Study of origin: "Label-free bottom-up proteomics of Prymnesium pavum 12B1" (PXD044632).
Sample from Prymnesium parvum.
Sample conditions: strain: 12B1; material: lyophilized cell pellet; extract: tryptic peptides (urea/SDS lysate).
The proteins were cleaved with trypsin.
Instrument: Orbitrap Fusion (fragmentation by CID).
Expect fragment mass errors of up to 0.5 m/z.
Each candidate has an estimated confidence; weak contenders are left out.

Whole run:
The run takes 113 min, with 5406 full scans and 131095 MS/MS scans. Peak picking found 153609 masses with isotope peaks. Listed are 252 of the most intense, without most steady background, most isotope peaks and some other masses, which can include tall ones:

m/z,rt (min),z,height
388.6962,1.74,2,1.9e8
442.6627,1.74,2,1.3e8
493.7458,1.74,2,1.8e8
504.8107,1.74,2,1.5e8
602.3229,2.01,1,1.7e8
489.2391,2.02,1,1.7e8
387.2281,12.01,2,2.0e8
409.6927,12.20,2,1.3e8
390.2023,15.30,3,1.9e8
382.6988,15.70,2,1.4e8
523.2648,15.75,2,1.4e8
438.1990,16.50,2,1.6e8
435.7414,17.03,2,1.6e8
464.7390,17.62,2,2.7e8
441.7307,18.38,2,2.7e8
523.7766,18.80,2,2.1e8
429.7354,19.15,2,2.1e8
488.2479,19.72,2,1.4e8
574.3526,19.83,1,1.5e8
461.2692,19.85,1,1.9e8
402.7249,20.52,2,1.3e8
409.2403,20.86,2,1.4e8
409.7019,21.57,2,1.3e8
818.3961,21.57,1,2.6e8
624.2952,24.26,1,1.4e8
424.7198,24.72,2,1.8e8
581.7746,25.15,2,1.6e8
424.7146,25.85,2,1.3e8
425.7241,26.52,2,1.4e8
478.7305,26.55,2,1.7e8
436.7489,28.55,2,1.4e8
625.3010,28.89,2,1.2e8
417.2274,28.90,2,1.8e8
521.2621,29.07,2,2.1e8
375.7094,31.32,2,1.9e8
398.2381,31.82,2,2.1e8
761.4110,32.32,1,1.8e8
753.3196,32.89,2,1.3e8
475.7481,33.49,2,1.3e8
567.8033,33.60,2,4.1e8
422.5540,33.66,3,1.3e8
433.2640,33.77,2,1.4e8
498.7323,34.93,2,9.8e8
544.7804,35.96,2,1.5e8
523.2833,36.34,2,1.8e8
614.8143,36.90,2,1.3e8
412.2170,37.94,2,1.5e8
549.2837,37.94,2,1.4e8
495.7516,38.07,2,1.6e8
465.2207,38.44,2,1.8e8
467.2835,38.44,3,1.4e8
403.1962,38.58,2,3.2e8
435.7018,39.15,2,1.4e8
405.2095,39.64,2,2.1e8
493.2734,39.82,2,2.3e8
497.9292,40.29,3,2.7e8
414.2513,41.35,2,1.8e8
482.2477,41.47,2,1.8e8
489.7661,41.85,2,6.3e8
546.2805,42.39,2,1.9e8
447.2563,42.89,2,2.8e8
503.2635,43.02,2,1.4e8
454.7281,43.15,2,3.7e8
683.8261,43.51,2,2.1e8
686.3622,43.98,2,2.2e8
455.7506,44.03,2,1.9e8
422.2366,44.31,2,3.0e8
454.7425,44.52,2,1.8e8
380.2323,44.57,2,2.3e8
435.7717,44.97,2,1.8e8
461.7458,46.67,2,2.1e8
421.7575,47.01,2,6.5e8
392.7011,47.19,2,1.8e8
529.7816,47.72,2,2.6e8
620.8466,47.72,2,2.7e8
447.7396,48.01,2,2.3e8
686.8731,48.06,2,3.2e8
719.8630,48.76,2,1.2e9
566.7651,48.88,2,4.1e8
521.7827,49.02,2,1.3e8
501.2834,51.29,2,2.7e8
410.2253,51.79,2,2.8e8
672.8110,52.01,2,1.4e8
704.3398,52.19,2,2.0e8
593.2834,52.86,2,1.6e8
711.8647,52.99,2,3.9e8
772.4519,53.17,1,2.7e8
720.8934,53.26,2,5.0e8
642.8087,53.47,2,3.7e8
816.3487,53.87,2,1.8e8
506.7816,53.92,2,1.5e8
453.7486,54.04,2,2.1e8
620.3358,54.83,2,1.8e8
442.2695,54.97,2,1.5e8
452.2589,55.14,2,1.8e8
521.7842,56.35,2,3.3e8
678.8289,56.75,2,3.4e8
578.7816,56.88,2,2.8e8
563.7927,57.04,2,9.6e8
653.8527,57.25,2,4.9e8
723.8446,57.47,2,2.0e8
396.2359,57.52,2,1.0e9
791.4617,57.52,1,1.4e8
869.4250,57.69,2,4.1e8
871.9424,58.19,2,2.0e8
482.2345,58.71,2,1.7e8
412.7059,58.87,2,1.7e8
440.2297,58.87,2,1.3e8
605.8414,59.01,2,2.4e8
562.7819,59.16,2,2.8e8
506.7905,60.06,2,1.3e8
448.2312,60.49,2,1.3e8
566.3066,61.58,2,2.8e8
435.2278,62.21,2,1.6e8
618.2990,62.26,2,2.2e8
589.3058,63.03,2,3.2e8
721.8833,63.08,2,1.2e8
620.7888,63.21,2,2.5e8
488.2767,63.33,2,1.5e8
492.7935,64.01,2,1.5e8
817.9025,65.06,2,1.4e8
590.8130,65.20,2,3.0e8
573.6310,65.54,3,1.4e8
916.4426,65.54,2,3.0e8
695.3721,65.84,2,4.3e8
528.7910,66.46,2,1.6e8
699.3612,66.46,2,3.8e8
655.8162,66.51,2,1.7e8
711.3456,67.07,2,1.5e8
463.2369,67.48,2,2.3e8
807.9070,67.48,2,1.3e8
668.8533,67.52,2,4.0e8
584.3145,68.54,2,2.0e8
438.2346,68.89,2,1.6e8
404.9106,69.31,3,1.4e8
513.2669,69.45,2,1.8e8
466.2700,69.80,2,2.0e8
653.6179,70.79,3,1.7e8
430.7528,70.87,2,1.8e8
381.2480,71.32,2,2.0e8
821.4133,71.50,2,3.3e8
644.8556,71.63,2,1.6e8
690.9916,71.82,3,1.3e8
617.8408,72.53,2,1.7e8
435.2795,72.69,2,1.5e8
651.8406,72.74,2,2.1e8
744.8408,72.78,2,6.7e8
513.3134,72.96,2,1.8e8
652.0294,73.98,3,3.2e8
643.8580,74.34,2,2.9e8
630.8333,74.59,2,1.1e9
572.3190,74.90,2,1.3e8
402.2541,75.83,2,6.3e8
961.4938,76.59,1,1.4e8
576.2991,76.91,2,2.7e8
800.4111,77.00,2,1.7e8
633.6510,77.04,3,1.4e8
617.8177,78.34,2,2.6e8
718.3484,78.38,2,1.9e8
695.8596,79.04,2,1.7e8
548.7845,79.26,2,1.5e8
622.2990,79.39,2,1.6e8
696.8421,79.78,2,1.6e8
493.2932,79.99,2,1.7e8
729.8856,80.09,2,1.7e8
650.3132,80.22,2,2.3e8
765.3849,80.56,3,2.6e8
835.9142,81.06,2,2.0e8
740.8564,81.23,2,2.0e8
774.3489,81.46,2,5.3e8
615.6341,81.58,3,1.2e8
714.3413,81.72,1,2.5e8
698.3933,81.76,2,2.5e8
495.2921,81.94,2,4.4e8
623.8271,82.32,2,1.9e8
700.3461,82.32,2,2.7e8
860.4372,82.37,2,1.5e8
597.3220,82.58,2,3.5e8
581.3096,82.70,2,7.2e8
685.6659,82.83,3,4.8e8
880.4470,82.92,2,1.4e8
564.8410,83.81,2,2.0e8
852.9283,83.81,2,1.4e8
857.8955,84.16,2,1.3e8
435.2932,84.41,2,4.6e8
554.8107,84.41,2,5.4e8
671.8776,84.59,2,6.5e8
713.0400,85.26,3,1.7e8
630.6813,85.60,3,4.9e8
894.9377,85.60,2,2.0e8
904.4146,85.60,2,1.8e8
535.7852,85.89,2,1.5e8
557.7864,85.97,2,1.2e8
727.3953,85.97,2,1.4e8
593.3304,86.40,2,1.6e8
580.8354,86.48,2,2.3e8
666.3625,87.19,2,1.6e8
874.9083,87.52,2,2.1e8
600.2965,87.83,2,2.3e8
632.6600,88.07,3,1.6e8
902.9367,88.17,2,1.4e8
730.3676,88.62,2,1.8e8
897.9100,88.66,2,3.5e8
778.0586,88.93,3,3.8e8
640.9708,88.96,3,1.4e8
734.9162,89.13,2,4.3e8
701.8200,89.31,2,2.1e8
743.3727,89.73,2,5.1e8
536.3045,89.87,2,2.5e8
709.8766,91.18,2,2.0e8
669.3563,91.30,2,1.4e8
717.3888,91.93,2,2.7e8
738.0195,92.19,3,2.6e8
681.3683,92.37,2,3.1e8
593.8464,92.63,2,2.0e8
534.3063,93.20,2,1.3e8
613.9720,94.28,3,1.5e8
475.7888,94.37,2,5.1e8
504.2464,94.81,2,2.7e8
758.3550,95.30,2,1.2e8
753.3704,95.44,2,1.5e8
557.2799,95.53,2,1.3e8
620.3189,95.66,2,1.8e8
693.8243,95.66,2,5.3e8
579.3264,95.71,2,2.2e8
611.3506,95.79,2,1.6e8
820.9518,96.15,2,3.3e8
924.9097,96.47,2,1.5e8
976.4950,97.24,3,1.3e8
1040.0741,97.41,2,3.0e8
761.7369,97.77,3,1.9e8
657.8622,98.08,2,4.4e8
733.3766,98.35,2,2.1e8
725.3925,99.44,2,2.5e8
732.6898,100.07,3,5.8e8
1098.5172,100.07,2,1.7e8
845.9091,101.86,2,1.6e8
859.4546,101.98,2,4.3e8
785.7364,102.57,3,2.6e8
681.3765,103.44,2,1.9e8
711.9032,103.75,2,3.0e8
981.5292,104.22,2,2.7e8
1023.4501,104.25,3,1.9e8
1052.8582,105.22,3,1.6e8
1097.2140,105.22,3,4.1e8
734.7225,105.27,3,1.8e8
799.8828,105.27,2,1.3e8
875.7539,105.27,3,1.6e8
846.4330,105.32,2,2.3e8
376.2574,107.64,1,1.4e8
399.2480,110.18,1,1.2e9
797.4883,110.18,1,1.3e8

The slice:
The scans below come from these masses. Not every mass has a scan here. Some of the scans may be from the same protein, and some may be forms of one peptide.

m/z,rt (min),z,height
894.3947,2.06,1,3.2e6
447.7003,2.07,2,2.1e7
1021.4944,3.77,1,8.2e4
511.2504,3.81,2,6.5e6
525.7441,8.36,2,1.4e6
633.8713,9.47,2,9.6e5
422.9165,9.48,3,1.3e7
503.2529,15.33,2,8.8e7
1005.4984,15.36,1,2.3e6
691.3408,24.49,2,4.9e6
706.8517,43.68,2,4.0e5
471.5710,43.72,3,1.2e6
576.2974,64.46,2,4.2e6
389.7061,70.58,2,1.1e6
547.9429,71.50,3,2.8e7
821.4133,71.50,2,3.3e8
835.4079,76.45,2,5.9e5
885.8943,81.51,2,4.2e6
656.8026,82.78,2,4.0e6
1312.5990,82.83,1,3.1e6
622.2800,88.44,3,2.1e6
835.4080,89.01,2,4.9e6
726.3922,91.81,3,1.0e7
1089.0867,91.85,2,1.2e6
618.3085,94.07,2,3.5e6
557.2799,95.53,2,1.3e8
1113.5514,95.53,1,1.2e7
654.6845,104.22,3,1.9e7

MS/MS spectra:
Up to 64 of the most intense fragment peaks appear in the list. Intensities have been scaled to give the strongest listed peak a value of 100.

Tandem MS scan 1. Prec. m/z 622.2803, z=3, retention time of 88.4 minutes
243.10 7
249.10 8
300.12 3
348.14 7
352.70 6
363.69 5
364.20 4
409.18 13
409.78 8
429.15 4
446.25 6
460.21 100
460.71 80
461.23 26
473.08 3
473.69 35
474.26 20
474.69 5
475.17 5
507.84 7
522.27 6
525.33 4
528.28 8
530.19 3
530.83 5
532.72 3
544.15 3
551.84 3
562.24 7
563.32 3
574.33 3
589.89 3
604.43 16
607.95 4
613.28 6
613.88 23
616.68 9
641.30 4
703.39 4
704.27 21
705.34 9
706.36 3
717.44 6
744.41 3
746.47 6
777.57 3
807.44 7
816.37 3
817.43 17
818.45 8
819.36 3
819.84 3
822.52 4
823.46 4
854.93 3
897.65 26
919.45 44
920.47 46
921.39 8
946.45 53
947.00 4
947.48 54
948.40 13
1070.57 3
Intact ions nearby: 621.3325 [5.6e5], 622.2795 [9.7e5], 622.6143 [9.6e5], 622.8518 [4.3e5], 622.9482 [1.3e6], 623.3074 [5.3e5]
Best hit: no reliable match

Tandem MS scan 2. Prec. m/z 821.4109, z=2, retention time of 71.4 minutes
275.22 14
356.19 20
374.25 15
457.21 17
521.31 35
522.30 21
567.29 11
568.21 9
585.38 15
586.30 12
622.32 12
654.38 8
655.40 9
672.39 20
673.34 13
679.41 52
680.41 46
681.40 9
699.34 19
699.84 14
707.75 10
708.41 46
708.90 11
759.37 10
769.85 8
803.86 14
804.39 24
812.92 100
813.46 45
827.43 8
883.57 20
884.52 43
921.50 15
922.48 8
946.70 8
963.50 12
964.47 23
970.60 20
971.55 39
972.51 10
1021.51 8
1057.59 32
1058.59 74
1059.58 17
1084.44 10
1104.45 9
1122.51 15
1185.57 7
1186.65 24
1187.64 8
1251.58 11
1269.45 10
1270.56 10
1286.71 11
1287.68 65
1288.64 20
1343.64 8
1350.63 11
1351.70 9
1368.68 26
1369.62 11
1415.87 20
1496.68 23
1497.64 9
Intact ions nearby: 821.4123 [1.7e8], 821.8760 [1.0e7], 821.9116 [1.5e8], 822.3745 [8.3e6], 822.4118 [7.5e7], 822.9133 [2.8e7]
Best hit: NIQTQSSGFGTFVQK (0.99)
From: Uncharacterized protein (AB1Y20_022173, A0AB34JIK0)
Peak identities: {"275.22": "y2", "356.19": "b3", "374.25": "y3", "457.21": "b4", "521.31": "y4", "567.29": "b5-H2O", "585.38": "b5", "622.32": "y5", "654.38": "b6-H2O", "655.40": "b6-NH3", "672.39": "b6", "679.41": "y6", "759.37": "b7", "883.57": "y8", "963.50": "b9", "970.60": "y9", "1057.59": "y10", "1104.45": "b11-NH3", "1185.57": "y11", "1251.58": "b12-NH3", "1286.71": "y12", "1350.63": "b13-NH3", "1351.70": "b13-NH3 iso1"}

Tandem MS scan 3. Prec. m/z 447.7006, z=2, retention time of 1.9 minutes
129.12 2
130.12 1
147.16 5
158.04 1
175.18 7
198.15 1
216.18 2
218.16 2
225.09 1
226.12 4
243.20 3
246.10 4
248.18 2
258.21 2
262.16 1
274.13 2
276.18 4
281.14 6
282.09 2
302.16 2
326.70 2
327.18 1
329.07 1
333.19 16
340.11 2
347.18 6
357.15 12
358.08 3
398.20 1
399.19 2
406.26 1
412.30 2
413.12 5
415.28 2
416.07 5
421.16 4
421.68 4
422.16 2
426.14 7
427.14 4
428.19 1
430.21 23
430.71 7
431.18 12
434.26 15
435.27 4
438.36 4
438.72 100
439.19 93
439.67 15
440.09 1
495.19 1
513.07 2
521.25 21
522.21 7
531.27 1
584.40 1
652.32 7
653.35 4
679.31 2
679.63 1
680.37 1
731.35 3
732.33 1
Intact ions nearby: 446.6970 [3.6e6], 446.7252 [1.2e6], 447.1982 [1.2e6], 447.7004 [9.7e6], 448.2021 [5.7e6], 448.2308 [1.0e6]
Best hit: QNMSSAEK (0.99)
From: Uncharacterized protein (AB1Y20_022173, A0AB34JIK0)
Peak identities: {"147.16": "y1", "226.12": "b2-NH3", "243.20": "b2", "276.18": "y2", "326.70": "y6^2", "347.18": "y3", "357.15": "b3-NH3", "358.08": "b3-NH3 iso1", "434.26": "y4", "435.27": "y4 iso1", "438.72": "precursor-H2O^2", "521.25": "y5", "522.21": "y5 iso1", "652.32": "y6", "731.35": "b7-NH3", "732.33": "b7-NH3 iso1"}

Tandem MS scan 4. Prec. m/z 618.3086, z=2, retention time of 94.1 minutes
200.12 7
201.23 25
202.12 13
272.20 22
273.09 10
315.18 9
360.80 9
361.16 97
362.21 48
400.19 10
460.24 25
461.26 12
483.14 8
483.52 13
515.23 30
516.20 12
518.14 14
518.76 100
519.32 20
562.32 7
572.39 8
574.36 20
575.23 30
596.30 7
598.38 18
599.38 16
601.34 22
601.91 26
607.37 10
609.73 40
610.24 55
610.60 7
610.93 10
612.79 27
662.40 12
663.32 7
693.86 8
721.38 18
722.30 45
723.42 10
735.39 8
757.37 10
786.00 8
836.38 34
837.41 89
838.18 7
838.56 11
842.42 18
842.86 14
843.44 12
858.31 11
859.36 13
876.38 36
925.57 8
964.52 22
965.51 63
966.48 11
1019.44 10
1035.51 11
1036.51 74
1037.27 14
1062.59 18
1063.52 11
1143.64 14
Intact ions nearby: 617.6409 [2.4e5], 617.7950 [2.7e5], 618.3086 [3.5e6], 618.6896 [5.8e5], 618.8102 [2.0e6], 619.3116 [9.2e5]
Best hit: SLAQDFNVWR (0.99)
From: V-type proton ATPase subunit a (AB1Y20_016542, A0AB34IBM3)
Peak identities: {"201.23": "b2", "272.20": "b3", "361.16": "y2", "400.19": "b4", "460.24": "y3", "483.14": "y7^2", "515.23": "b5", "516.20": "b5 iso1", "574.36": "y4", "609.73": "precursor-H2O^2", "610.24": "precursor-NH3^2", "662.40": "b6", "721.38": "y5", "836.38": "y6", "858.31": "b8-NH3", "964.52": "y7", "1035.51": "y8"}

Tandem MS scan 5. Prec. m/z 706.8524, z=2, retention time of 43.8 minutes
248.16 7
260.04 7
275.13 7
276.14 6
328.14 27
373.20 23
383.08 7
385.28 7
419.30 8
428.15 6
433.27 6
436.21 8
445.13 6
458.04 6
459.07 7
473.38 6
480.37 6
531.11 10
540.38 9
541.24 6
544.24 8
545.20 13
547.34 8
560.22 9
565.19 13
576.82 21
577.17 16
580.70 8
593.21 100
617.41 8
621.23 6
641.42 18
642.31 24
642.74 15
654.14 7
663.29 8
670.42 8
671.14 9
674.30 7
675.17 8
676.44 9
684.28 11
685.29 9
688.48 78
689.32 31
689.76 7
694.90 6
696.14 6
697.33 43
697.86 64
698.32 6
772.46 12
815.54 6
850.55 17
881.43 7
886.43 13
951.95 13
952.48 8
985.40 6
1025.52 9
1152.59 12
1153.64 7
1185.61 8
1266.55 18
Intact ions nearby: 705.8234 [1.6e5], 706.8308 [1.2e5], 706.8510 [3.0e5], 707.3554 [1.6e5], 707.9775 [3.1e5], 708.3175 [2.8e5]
Best hit: KIGEVGSGPDYYK (0.99)
From: Uncharacterized protein (AB1Y20_022173, A0AB34JIK0)
Peak identities: {"428.15": "b4", "473.38": "y3", "642.74": "y12^2", "671.14": "b7", "697.86": "precursor-H2O^2", "886.43": "y8", "985.40": "y9", "1266.55": "b12"}

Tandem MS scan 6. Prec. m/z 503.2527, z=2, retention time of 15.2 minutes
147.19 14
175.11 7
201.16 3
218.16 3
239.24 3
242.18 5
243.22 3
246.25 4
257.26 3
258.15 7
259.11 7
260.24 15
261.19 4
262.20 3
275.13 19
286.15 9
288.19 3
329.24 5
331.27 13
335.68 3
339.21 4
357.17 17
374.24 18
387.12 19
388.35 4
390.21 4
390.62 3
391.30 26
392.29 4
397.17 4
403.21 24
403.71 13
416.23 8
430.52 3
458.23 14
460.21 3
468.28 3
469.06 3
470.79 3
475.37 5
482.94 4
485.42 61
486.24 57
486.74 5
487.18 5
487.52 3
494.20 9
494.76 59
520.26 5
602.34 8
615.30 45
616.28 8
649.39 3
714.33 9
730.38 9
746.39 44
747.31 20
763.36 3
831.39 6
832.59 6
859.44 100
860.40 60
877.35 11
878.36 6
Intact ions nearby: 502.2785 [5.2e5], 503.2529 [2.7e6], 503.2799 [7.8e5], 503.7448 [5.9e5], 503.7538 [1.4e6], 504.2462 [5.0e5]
Best hit: AEREEMLK (0.99)
From: Uncharacterized protein (AB1Y20_022173, A0AB34JIK0)
Peak identities: {"147.19": "y1", "201.16": "b2", "242.18": "y2-H2O", "260.24": "y2", "329.24": "a3", "339.21": "b3-H2O", "357.17": "b3", "374.24": "y3-NH3", "391.30": "y3", "392.29": "y3 iso1", "403.21": "y6^2", "458.23": "a4", "468.28": "b4-H2O", "494.20": "precursor-H2O^2", "520.26": "y4", "615.30": "b5", "616.28": "b5 iso1", "649.39": "y5", "746.39": "b6", "747.31": "b6 iso1", "859.44": "b7", "860.40": "b7 iso1"}

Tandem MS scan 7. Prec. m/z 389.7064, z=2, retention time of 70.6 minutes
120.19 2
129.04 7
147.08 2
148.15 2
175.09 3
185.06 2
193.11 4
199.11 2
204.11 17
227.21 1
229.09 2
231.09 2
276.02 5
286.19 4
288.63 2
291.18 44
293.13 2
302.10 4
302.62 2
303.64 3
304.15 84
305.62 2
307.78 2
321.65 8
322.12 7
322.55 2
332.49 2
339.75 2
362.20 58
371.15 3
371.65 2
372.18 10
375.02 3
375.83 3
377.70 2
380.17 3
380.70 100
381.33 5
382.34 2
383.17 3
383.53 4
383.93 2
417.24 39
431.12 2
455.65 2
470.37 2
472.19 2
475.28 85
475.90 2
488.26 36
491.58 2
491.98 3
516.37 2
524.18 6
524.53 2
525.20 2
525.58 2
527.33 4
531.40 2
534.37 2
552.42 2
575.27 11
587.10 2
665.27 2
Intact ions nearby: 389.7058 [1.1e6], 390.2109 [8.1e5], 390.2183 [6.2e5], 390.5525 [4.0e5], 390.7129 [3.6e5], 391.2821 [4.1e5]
Best hit: (+27.99)-FQLASGK (0.90)
From: Uncharacterized protein (AB1Y20_022173, A0AB34JIK0)
Peak identities: {"129.04": "y1-H2O", "147.08": "y1", "204.11": "y2", "286.19": "b2-H2O", "291.18": "y3", "304.15": "b2", "362.20": "y4", "380.70": "precursor-H2O^2", "417.24": "b3", "475.28": "y5", "488.26": "b4", "575.27": "b5"}

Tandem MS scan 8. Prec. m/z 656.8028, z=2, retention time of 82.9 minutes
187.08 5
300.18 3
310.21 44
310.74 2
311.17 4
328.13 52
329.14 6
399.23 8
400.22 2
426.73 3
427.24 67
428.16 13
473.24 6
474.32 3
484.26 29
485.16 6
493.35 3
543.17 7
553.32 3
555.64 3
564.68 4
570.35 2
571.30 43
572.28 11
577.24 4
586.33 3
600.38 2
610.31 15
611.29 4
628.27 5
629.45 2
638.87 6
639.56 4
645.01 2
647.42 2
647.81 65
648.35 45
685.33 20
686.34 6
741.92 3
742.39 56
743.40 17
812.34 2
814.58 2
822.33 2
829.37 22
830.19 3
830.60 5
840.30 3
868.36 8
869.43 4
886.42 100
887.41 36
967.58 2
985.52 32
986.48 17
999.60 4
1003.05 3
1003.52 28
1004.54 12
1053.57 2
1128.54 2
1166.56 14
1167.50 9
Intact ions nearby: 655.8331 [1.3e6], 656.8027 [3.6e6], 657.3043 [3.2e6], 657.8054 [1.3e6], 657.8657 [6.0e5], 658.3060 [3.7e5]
Compared with scan 5, the neutral mass is about 100.10 Da lighter. The peaks in common include that scan's y3, y8 and y9. Moved by the same mass: scan 5's b4 to 328.13 (b3 here), b7 to 571.30 (b6 here), b12 to 1166.56 (b11 here).
Best hit: (+27.99)-IGEVGSGPDYYK (0.90)
From: Uncharacterized protein (AB1Y20_022173, A0AB34JIK0)
Peak identities: {"300.18": "a3", "310.21": "y2", "328.13": "b3", "399.23": "a4", "427.24": "b4", "428.16": "b4 iso1", "473.24": "y3", "484.26": "b5", "485.16": "b5 iso1", "493.35": "y9^2", "553.32": "b6-H2O", "571.30": "b6", "572.28": "b6 iso1", "586.33": "y11^2", "600.38": "a7", "610.31": "b7-H2O", "611.29": "b7-H2O iso1", "628.27": "b7", "629.45": "b7 iso1", "647.81": "precursor-H2O^2", "685.33": "y5", "686.34": "y5 iso1", "742.39": "y6", "743.40": "y6 iso1", "822.33": "b9-H2O", "829.37": "y7", "830.19": "y7 iso1", "840.30": "b9", "868.36": "y8-H2O", "886.42": "y8", "887.41": "y8 iso1", "967.58": "y9-H2O", "985.52": "y9", "986.48": "y9 iso1", "1003.52": "b10", "1004.54": "b10 iso1", "1166.56": "b11", "1167.50": "b11 iso1"}

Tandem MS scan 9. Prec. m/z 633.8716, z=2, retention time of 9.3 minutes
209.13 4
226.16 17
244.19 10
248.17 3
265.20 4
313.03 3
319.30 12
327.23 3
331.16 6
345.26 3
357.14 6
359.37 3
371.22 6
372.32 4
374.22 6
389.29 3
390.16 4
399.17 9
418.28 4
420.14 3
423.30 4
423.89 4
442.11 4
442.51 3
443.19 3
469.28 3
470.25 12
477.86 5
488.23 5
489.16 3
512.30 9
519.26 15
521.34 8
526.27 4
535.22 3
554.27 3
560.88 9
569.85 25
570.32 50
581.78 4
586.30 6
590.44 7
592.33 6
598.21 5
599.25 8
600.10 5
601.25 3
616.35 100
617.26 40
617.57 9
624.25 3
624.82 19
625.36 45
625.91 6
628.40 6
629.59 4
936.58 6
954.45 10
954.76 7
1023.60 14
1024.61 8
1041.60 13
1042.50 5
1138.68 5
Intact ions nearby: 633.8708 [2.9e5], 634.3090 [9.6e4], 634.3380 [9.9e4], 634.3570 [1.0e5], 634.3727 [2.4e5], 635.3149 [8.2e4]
Best hit: KPSPTKPTVSPK (0.99)
From: Uncharacterized protein (AB1Y20_022173, A0AB34JIK0)
Peak identities: {"209.13": "b2-NH3", "226.16": "b2", "244.19": "y2", "331.16": "y3", "477.86": "y9^2", "512.30": "b10^2 or y10-H2O^2", "521.34": "y10^2", "560.88": "b11^2 or y11-H2O^2", "570.32": "y11^2", "625.36": "precursor-H2O^2", "628.40": "y6", "954.45": "y9", "1023.60": "b10", "1041.60": "y10", "1042.50": "y10 iso1", "1138.68": "y11"}

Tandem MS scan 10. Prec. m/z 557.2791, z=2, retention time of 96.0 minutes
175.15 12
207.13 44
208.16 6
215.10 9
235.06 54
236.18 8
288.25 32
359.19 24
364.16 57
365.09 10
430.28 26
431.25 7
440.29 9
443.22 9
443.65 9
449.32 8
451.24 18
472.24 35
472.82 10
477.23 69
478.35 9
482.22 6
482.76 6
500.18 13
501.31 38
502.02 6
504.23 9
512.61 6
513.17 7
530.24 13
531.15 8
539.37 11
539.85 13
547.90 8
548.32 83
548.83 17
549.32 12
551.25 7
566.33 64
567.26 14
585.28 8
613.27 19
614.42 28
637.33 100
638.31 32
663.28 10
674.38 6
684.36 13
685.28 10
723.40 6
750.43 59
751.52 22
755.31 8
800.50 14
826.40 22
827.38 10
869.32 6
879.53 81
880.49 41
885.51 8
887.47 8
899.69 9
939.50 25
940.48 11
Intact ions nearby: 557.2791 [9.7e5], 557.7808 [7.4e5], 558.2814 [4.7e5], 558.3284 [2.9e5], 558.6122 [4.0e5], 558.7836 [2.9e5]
Best hit: SFELADYIR (0.99)
From: Uncharacterized protein (AB1Y20_022173, A0AB34JIK0)
Peak identities: {"175.15": "y1", "207.13": "a2", "235.06": "b2", "288.25": "y2", "364.16": "b3", "365.09": "b3 iso1", "440.29": "y7^2", "451.24": "y3", "477.23": "b4", "478.35": "b4 iso1", "530.24": "b5-H2O", "566.33": "y4", "567.26": "y4 iso1", "637.33": "y5", "638.31": "y5 iso1", "663.28": "b6", "750.43": "y6", "751.52": "y6 iso1", "826.40": "b7", "827.38": "b7 iso1", "879.53": "y7", "880.49": "y7 iso1", "939.50": "b8", "940.48": "b8 iso1"}

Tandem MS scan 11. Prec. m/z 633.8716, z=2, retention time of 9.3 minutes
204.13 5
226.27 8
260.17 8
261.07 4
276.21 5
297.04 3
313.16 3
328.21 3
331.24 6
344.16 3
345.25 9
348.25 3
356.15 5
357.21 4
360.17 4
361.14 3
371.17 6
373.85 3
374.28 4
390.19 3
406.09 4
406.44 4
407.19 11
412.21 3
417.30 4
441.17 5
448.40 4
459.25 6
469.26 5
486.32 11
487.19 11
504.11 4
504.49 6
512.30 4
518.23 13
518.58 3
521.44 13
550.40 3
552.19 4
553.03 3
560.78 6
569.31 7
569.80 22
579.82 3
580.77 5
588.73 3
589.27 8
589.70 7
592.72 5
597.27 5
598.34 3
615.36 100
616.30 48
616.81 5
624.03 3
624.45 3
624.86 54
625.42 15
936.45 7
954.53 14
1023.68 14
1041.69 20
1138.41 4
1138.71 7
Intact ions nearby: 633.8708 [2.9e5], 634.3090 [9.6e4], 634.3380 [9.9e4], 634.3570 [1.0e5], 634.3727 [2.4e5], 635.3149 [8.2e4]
The same precursor as scan 9 and at about the same time. Shared peaks include that scan's b2, b10, y3, y9, y10, y10^2 and y11.
Best hit: KPSPTKPTVSPK (0.98)
From: Uncharacterized protein (AB1Y20_022173, A0AB34JIK0)
Peak identities: {"226.27": "b2", "331.24": "y3", "412.21": "y4-H2O", "521.44": "y10^2", "569.80": "y11^2", "624.86": "precursor-H2O^2", "954.53": "y9", "1023.68": "b10", "1041.69": "y10", "1138.71": "y11"}

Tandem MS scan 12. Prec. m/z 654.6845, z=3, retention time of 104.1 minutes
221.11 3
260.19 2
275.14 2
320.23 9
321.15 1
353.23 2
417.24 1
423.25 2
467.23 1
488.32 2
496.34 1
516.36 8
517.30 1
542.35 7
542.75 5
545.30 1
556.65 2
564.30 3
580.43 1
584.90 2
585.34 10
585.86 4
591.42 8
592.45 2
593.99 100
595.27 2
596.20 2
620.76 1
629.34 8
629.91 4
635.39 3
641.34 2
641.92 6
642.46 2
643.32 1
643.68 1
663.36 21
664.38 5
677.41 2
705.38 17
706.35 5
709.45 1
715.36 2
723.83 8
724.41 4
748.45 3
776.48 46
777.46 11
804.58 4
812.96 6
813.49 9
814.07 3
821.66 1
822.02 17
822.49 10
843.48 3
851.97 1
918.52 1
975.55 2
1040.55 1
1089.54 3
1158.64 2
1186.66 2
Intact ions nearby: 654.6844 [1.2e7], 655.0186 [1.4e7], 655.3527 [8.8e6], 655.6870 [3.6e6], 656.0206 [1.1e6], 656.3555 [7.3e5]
Best hit: YGVPVFLPNGNVNPAYLK (0.99)
From: Uncharacterized protein (AB1Y20_022173, A0AB34JIK0)
Peak identities: {"221.11": "b2", "260.19": "y2", "320.23": "b3", "516.36": "b5", "517.30": "b5 iso1", "591.42": "y5", "592.45": "y5 iso1", "593.99": "y11^2", "629.34": "b12^2", "635.39": "a6", "663.36": "b6", "664.38": "b6 iso1", "705.38": "y6", "706.35": "y6 iso1", "723.83": "y13^2", "748.45": "a7", "776.48": "b7", "777.46": "b7 iso1", "804.58": "y7", "812.96": "y15-H2O^2", "822.02": "y15^2", "975.55": "y9", "1089.54": "y10", "1158.64": "b11", "1186.66": "y11"}

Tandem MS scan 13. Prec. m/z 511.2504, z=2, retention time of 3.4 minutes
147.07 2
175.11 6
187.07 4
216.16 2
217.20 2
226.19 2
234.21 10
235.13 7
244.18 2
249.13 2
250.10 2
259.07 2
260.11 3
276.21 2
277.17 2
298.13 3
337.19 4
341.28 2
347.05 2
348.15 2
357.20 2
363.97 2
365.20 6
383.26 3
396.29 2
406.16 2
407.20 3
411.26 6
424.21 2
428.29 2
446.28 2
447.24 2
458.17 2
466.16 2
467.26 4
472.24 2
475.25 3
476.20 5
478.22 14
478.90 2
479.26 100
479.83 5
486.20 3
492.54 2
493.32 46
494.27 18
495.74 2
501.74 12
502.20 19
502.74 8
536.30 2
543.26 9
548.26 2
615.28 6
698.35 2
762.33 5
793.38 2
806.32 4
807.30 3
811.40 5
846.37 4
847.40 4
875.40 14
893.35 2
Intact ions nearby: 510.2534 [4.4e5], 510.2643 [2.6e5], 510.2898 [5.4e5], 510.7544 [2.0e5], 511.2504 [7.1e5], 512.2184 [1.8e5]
Compared with scan 6, this peptide measures about 16.00 Da heavier. Shared peaks include that scan's b5 and y2. Shifted by that mass, divided by the ion's charge: that scan's b6 to 762.33, b7 to 875.40, y3 to 407.20, y4 to 536.30, y6^2 to 411.26.
Best hit: AEREEM(+15.99)LK (0.99)
From: Uncharacterized protein (AB1Y20_022173, A0AB34JIK0)
Peak identities: {"260.11": "y2", "407.20": "y3", "411.26": "y6^2", "486.20": "b4", "502.20": "precursor-H2O^2", "536.30": "y4", "615.28": "b5", "762.33": "b6", "847.40": "a7", "875.40": "b7"}

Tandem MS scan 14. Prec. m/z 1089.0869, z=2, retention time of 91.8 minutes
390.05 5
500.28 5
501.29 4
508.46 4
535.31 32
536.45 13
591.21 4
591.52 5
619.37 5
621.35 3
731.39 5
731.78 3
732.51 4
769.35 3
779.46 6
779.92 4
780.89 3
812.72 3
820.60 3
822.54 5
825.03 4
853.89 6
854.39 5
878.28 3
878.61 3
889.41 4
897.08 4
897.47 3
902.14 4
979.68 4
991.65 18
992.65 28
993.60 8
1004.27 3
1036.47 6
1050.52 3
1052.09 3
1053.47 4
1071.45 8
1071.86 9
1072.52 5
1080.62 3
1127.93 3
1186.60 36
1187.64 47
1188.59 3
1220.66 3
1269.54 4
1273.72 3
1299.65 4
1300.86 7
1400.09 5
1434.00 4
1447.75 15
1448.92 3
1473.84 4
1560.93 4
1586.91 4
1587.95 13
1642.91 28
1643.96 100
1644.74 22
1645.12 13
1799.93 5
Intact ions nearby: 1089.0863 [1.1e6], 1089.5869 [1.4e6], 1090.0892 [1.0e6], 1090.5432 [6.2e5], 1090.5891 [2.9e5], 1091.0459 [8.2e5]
Compared with scan 12, the neutral mass is about 215.13 Da heavier. Recurring here: that scan's y11. Shifted by that mass: scan 12's b3 to 535.31 (b5 here), b5 to 731.39 (b7 here), b6 to 878.61 (b8 here), b7 to 991.65 (b9 here).
Best hit: SKYGVPVFLPNGNVNPAYLK (0.90)
From: Uncharacterized protein (AB1Y20_022173, A0AB34JIK0)
Peak identities: {"535.31": "b5", "536.45": "b5 iso1", "731.39": "b7", "878.61": "b8", "991.65": "b9", "1186.60": "y11", "1299.65": "y12", "1586.91": "b15", "1642.91": "y15"}

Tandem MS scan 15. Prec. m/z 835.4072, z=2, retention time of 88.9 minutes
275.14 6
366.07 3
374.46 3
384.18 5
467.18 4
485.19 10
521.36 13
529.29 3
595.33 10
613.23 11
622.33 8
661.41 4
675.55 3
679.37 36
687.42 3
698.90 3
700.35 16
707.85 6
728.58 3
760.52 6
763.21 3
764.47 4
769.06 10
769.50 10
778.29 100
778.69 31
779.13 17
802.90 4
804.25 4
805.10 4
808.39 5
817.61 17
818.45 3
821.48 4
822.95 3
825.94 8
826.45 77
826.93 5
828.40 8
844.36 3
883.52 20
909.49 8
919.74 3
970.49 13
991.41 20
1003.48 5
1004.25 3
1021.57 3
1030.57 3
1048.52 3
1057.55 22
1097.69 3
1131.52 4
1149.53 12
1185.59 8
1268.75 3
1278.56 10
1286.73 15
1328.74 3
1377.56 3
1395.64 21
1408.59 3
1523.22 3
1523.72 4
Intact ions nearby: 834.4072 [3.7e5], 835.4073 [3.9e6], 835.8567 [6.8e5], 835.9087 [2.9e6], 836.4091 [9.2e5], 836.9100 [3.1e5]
Relative to scan 2, the neutral mass is about 27.99 Da heavier. Shared peaks include scan 2's y4, y5, y6, y8, y9, y10, y11 and y12. Shifted by that mass: that scan's b3 to 384.18, b4 to 485.19, b5 to 613.23, b6 to 700.35, b9 to 991.41.
Best hit: (+27.99)-NIQTQSSGFGTFVQK (0.90)
From: Uncharacterized protein (AB1Y20_022173, A0AB34JIK0)
Peak identities: {"275.14": "y2", "366.07": "b3-H2O", "384.18": "b3", "467.18": "b4-H2O", "485.19": "b4", "521.36": "y4", "529.29": "y10^2", "595.33": "b5-H2O", "613.23": "b5", "622.33": "y5", "661.41": "y6-H2O", "679.37": "y6", "700.35": "b6", "707.85": "y13^2", "764.47": "y14^2", "769.50": "b7-H2O", "808.39": "y7-H2O", "844.36": "b8", "883.52": "y8", "970.49": "y9", "991.41": "b9", "1030.57": "b10-H2O", "1048.52": "b10", "1057.55": "y10", "1131.52": "b11-H2O", "1149.53": "b11", "1185.59": "y11", "1278.56": "b12-H2O", "1286.73": "y12", "1377.56": "b13-H2O", "1395.64": "b13", "1523.72": "b14"}

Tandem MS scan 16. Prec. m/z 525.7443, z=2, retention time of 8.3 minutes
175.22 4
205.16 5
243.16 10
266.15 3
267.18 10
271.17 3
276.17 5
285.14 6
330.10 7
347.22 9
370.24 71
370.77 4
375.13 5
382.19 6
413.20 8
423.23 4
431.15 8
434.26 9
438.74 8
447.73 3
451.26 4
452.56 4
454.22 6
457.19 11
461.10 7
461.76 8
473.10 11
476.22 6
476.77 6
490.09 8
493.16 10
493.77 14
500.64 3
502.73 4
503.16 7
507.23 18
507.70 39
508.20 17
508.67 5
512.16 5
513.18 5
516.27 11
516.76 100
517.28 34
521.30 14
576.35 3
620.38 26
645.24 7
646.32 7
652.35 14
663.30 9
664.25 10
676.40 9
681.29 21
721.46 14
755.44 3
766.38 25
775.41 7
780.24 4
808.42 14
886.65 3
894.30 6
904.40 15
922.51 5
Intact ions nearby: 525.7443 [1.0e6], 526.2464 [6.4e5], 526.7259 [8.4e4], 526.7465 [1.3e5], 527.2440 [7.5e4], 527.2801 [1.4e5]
Compared with scan 3, the neutral mass is about 156.09 Da heavier. Shared peaks include that scan's y2, y3, y4, y5 and y6.
Best hit: (+27.99)-KQNMSSAEK (0.80)
From: Uncharacterized protein (AB1Y20_022173, A0AB34JIK0), if the peptide is right
Peak identities: {"267.18": "b2-H2O", "276.17": "y2", "285.14": "b2", "330.10": "y3-NH3", "347.22": "y3", "382.19": "b3-NH3", "434.26": "y4", "447.73": "y8^2", "512.16": "b4-H2O", "516.76": "precursor-H2O^2", "521.30": "y5", "652.35": "y6", "766.38": "y7", "775.41": "b7", "904.40": "b8"}

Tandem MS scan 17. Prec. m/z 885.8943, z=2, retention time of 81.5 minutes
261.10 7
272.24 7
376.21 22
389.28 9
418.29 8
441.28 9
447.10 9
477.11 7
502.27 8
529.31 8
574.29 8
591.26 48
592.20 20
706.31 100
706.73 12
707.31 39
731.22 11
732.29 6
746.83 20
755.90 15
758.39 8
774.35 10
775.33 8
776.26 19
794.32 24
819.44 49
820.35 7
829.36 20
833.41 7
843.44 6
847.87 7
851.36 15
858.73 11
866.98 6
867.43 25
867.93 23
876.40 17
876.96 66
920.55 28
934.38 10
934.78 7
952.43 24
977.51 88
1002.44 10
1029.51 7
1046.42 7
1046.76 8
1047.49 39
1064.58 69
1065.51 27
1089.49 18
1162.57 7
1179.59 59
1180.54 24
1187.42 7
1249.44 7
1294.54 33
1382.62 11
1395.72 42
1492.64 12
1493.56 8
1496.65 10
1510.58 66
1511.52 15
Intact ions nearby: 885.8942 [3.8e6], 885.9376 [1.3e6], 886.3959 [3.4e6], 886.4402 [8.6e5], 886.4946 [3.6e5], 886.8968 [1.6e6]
Best hit: LFDTDDSGTIDSDELK (0.99)
From: EF-hand domain-containing protein (AB1Y20_002306, A0AB34J8S7)
Peak identities: {"261.10": "b2", "376.21": "b3", "389.28": "y3", "591.26": "y5", "706.31": "y6", "746.83": "y14-H2O^2", "755.90": "y14^2", "776.26": "b7-H2O", "794.32": "b7", "819.44": "y7", "820.35": "y7 iso1", "829.36": "y15^2", "833.41": "b8-H2O", "851.36": "b8", "876.96": "precursor-H2O^2", "920.55": "y8", "934.38": "b9-H2O", "952.43": "b9", "977.51": "y9", "1046.42": "y10-H2O", "1047.49": "b10-H2O or y10-NH3", "1064.58": "y10", "1065.51": "b10", "1179.59": "y11", "1180.54": "b11", "1249.44": "b12-H2O", "1294.54": "y12", "1382.62": "b13", "1395.72": "y13", "1492.64": "y14-H2O", "1510.58": "y14", "1511.52": "y14 iso1"}

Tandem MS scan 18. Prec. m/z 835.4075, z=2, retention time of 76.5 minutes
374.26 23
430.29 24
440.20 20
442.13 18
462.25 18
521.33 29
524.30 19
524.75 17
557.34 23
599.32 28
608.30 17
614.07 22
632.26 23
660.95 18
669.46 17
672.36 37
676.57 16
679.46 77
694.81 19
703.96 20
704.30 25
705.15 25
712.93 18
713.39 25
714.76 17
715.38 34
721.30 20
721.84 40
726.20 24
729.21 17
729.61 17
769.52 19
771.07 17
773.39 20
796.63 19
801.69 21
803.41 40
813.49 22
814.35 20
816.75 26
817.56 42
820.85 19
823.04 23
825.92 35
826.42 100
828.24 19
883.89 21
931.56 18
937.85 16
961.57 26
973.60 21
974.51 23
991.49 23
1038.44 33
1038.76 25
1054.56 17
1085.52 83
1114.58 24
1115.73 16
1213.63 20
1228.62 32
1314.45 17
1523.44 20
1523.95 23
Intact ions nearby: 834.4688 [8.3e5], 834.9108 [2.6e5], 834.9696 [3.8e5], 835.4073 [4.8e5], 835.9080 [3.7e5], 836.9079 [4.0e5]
The same precursor as scan 15, but 12 min earlier. A modification may sit on another residue here, which would move the fragments between the two sites. Shared peaks include scan 15's b9, y4 and y6.
Best hit: NIQTQSS(+27.99)GFGTFVQK (0.65); NIQTQS(+27.99)SGFGTFVQK (0.25)
From: Uncharacterized protein (AB1Y20_022173, A0AB34JIK0)
Peak identities (top candidate): {"374.26": "y3", "440.20": "b4-NH3", "521.33": "y4", "557.34": "a5", "672.36": "b6", "679.46": "y6", "721.84": "y13^2", "825.92": "precursor-H2O^2", "974.51": "b9-NH3", "991.49": "b9", "1085.52": "y10", "1213.63": "y11"}

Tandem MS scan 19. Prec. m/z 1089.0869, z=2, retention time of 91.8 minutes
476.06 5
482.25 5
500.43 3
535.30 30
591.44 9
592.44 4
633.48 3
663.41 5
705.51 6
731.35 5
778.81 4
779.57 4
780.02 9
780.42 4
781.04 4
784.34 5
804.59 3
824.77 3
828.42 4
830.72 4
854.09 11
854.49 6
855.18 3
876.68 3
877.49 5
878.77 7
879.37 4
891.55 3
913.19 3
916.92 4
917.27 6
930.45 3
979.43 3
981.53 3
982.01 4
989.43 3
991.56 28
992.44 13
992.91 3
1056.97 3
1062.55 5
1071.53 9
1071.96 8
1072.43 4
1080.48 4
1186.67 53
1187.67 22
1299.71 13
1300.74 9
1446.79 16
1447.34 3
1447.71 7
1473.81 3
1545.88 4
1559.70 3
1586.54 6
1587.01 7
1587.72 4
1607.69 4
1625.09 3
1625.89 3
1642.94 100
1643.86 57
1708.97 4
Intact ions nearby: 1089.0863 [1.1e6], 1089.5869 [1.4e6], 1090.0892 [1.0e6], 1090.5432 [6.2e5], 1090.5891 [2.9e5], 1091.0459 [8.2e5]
Same precursor as scan 14 and at about the same time. The peaks in common include scan 14's b5, b7, b9, b15, y11, y12 and y15.
Best hit: SKYGVPVFLPNGNVNPAYLK (0.99)
From: Uncharacterized protein (AB1Y20_022173, A0AB34JIK0)
Peak identities: {"535.30": "b5", "591.44": "y5", "592.44": "y5 iso1", "705.51": "y6", "731.35": "b7", "804.59": "y7", "981.53": "y18^2", "991.56": "b9", "992.44": "b9 iso1", "1071.53": "b10-NH3", "1186.67": "y11", "1187.67": "y11 iso1", "1299.71": "y12", "1300.74": "y12 iso1", "1446.79": "y13", "1545.88": "y14", "1587.01": "b15", "1642.94": "y15", "1643.86": "y15 iso1"}

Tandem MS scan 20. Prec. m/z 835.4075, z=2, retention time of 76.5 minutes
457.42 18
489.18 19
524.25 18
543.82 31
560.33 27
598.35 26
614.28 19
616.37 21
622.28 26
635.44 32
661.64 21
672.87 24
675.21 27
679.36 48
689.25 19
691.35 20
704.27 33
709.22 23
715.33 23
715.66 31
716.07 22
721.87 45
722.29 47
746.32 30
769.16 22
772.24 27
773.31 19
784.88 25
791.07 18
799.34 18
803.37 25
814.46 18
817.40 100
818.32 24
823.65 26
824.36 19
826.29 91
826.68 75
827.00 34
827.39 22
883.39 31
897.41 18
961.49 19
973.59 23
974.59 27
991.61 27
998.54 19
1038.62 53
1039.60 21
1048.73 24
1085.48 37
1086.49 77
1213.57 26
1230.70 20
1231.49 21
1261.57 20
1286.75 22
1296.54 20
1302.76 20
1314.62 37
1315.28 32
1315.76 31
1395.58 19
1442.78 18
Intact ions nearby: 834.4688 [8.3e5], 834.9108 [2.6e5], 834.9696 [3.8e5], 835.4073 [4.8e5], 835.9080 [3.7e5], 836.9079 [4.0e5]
Same precursor as scan 15, but 12 min earlier. A modification may sit on another residue here, which would move the fragments between the two sites. Recurring here: scan 15's b13, y5, y6 and y8.
Best hit: NIQTQSS(+27.99)GFGTFVQK (0.85)
From: Uncharacterized protein (AB1Y20_022173, A0AB34JIK0)
Peak identities: {"622.28": "y5", "679.36": "y6", "722.29": "y13^2", "826.68": "precursor-H2O^2", "883.39": "y8", "998.54": "y9", "1085.48": "y10", "1213.57": "y11", "1296.54": "b12", "1314.62": "y12", "1395.58": "b13", "1442.78": "y13"}

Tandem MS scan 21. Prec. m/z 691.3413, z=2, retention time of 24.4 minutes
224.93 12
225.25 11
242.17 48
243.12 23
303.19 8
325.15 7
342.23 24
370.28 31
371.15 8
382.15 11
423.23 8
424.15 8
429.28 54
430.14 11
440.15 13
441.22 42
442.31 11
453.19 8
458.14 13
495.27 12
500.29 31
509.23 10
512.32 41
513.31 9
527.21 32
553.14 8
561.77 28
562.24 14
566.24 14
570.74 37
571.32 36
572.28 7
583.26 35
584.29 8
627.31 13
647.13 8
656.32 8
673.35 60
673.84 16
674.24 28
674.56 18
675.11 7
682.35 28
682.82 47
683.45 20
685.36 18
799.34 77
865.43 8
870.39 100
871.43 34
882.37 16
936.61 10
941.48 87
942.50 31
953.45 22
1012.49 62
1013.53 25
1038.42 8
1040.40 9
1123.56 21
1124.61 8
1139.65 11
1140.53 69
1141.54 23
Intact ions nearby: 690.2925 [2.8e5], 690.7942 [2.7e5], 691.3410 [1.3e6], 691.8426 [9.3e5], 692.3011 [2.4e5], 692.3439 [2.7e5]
Best hit: LQQAAANNAASVSH (0.99)
From: EF-hand domain-containing protein (AB1Y20_002306, A0AB34J8S7)
Peak identities: {"225.25": "b2-NH3 or y2-H2O", "242.17": "b2", "243.12": "y2", "325.15": "y3-NH3", "342.23": "y3 or a3", "370.28": "b3", "371.15": "b3 iso1", "423.23": "b4-H2O", "424.15": "b4-NH3", "429.28": "y4", "430.14": "y4 iso1", "441.22": "b4", "442.31": "b4 iso1", "495.27": "b5-NH3", "500.29": "y5", "512.32": "b5", "513.31": "b5 iso1", "566.24": "b6-NH3", "570.74": "y12^2", "571.32": "y6", "572.28": "y6 iso1", "583.26": "b6", "584.29": "b6 iso1", "682.82": "precursor-H2O^2", "685.36": "y7", "799.34": "y8", "865.43": "b9-NH3", "870.39": "y9", "871.43": "y9 iso1", "882.37": "b9", "941.48": "y10", "942.50": "y10 iso1", "953.45": "b10", "1012.49": "y11", "1013.53": "y11 iso1", "1040.40": "b11", "1123.56": "y12-NH3", "1124.61": "y12-NH3 iso1", "1139.65": "b12", "1140.53": "y12", "1141.54": "y12 iso1"}

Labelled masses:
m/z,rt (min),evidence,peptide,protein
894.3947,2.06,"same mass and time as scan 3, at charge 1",QNMSSAEK,Uncharacterized protein (A0AB34JIK0)
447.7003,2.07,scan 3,QNMSSAEK,Uncharacterized protein (A0AB34JIK0)
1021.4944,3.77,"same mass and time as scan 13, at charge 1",AEREEM(+15.99)LK,Uncharacterized protein (A0AB34JIK0)
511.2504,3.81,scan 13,AEREEM(+15.99)LK,Uncharacterized protein (A0AB34JIK0)
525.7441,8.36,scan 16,(+27.99)-KQNMSSAEK (uncertain),"Uncharacterized protein (A0AB34JIK0), if the peptide is right"
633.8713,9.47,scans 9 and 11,KPSPTKPTVSPK,Uncharacterized protein (A0AB34JIK0)
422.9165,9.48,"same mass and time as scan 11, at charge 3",KPSPTKPTVSPK,Uncharacterized protein (A0AB34JIK0)
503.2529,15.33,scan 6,AEREEMLK,Uncharacterized protein (A0AB34JIK0)
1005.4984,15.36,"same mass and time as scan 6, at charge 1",AEREEMLK,Uncharacterized protein (A0AB34JIK0)
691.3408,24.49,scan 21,LQQAAANNAASVSH,EF-hand domain-containing protein (A0AB34J8S7)
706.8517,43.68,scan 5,KIGEVGSGPDYYK,Uncharacterized protein (A0AB34JIK0)
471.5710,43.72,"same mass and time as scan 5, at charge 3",KIGEVGSGPDYYK,Uncharacterized protein (A0AB34JIK0)
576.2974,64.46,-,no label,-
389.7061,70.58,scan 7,(+27.99)-FQLASGK,Uncharacterized protein (A0AB34JIK0)
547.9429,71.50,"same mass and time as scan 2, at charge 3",NIQTQSSGFGTFVQK,Uncharacterized protein (A0AB34JIK0)
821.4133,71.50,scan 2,NIQTQSSGFGTFVQK,Uncharacterized protein (A0AB34JIK0)
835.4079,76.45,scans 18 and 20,NIQTQSS(+27.99)GFGTFVQK,Uncharacterized protein (A0AB34JIK0)
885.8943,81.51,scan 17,LFDTDDSGTIDSDELK,EF-hand domain-containing protein (A0AB34J8S7)
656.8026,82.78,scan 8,(+27.99)-IGEVGSGPDYYK,Uncharacterized protein (A0AB34JIK0)
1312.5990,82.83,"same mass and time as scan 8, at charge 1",(+27.99)-IGEVGSGPDYYK,Uncharacterized protein (A0AB34JIK0)
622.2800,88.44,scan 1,no label,-
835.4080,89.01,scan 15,(+27.99)-NIQTQSSGFGTFVQK,Uncharacterized protein (A0AB34JIK0)
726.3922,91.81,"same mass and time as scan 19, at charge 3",SKYGVPVFLPNGNVNPAYLK,Uncharacterized protein (A0AB34JIK0)
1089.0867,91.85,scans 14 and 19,SKYGVPVFLPNGNVNPAYLK,Uncharacterized protein (A0AB34JIK0)
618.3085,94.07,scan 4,SLAQDFNVWR,V-type proton ATPase subunit a (A0AB34IBM3)
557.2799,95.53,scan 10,SFELADYIR,Uncharacterized protein (A0AB34JIK0)
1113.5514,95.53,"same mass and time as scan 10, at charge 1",SFELADYIR,Uncharacterized protein (A0AB34JIK0)
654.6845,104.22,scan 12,YGVPVFLPNGNVNPAYLK,Uncharacterized protein (A0AB34JIK0)

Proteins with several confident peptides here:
- Scans 2, 3, 5, 6, 7, 8, 9, 10, 11, 12, 13, 14, 15, 18, 19 and 20: 10 peptides of Uncharacterized protein (AB1Y20_022173, A0AB34JIK0). These scans cover residues 82-93, 108-157, 161-168, 178-186 and 188-200 of its 203 residues. Scan 16 may belong here too.
- Scans 17 and 21: 2 peptides of EF-hand domain-containing protein (AB1Y20_002306, A0AB34J8S7). These scans cover residues 25-40 and 158-171 of its 171 residues.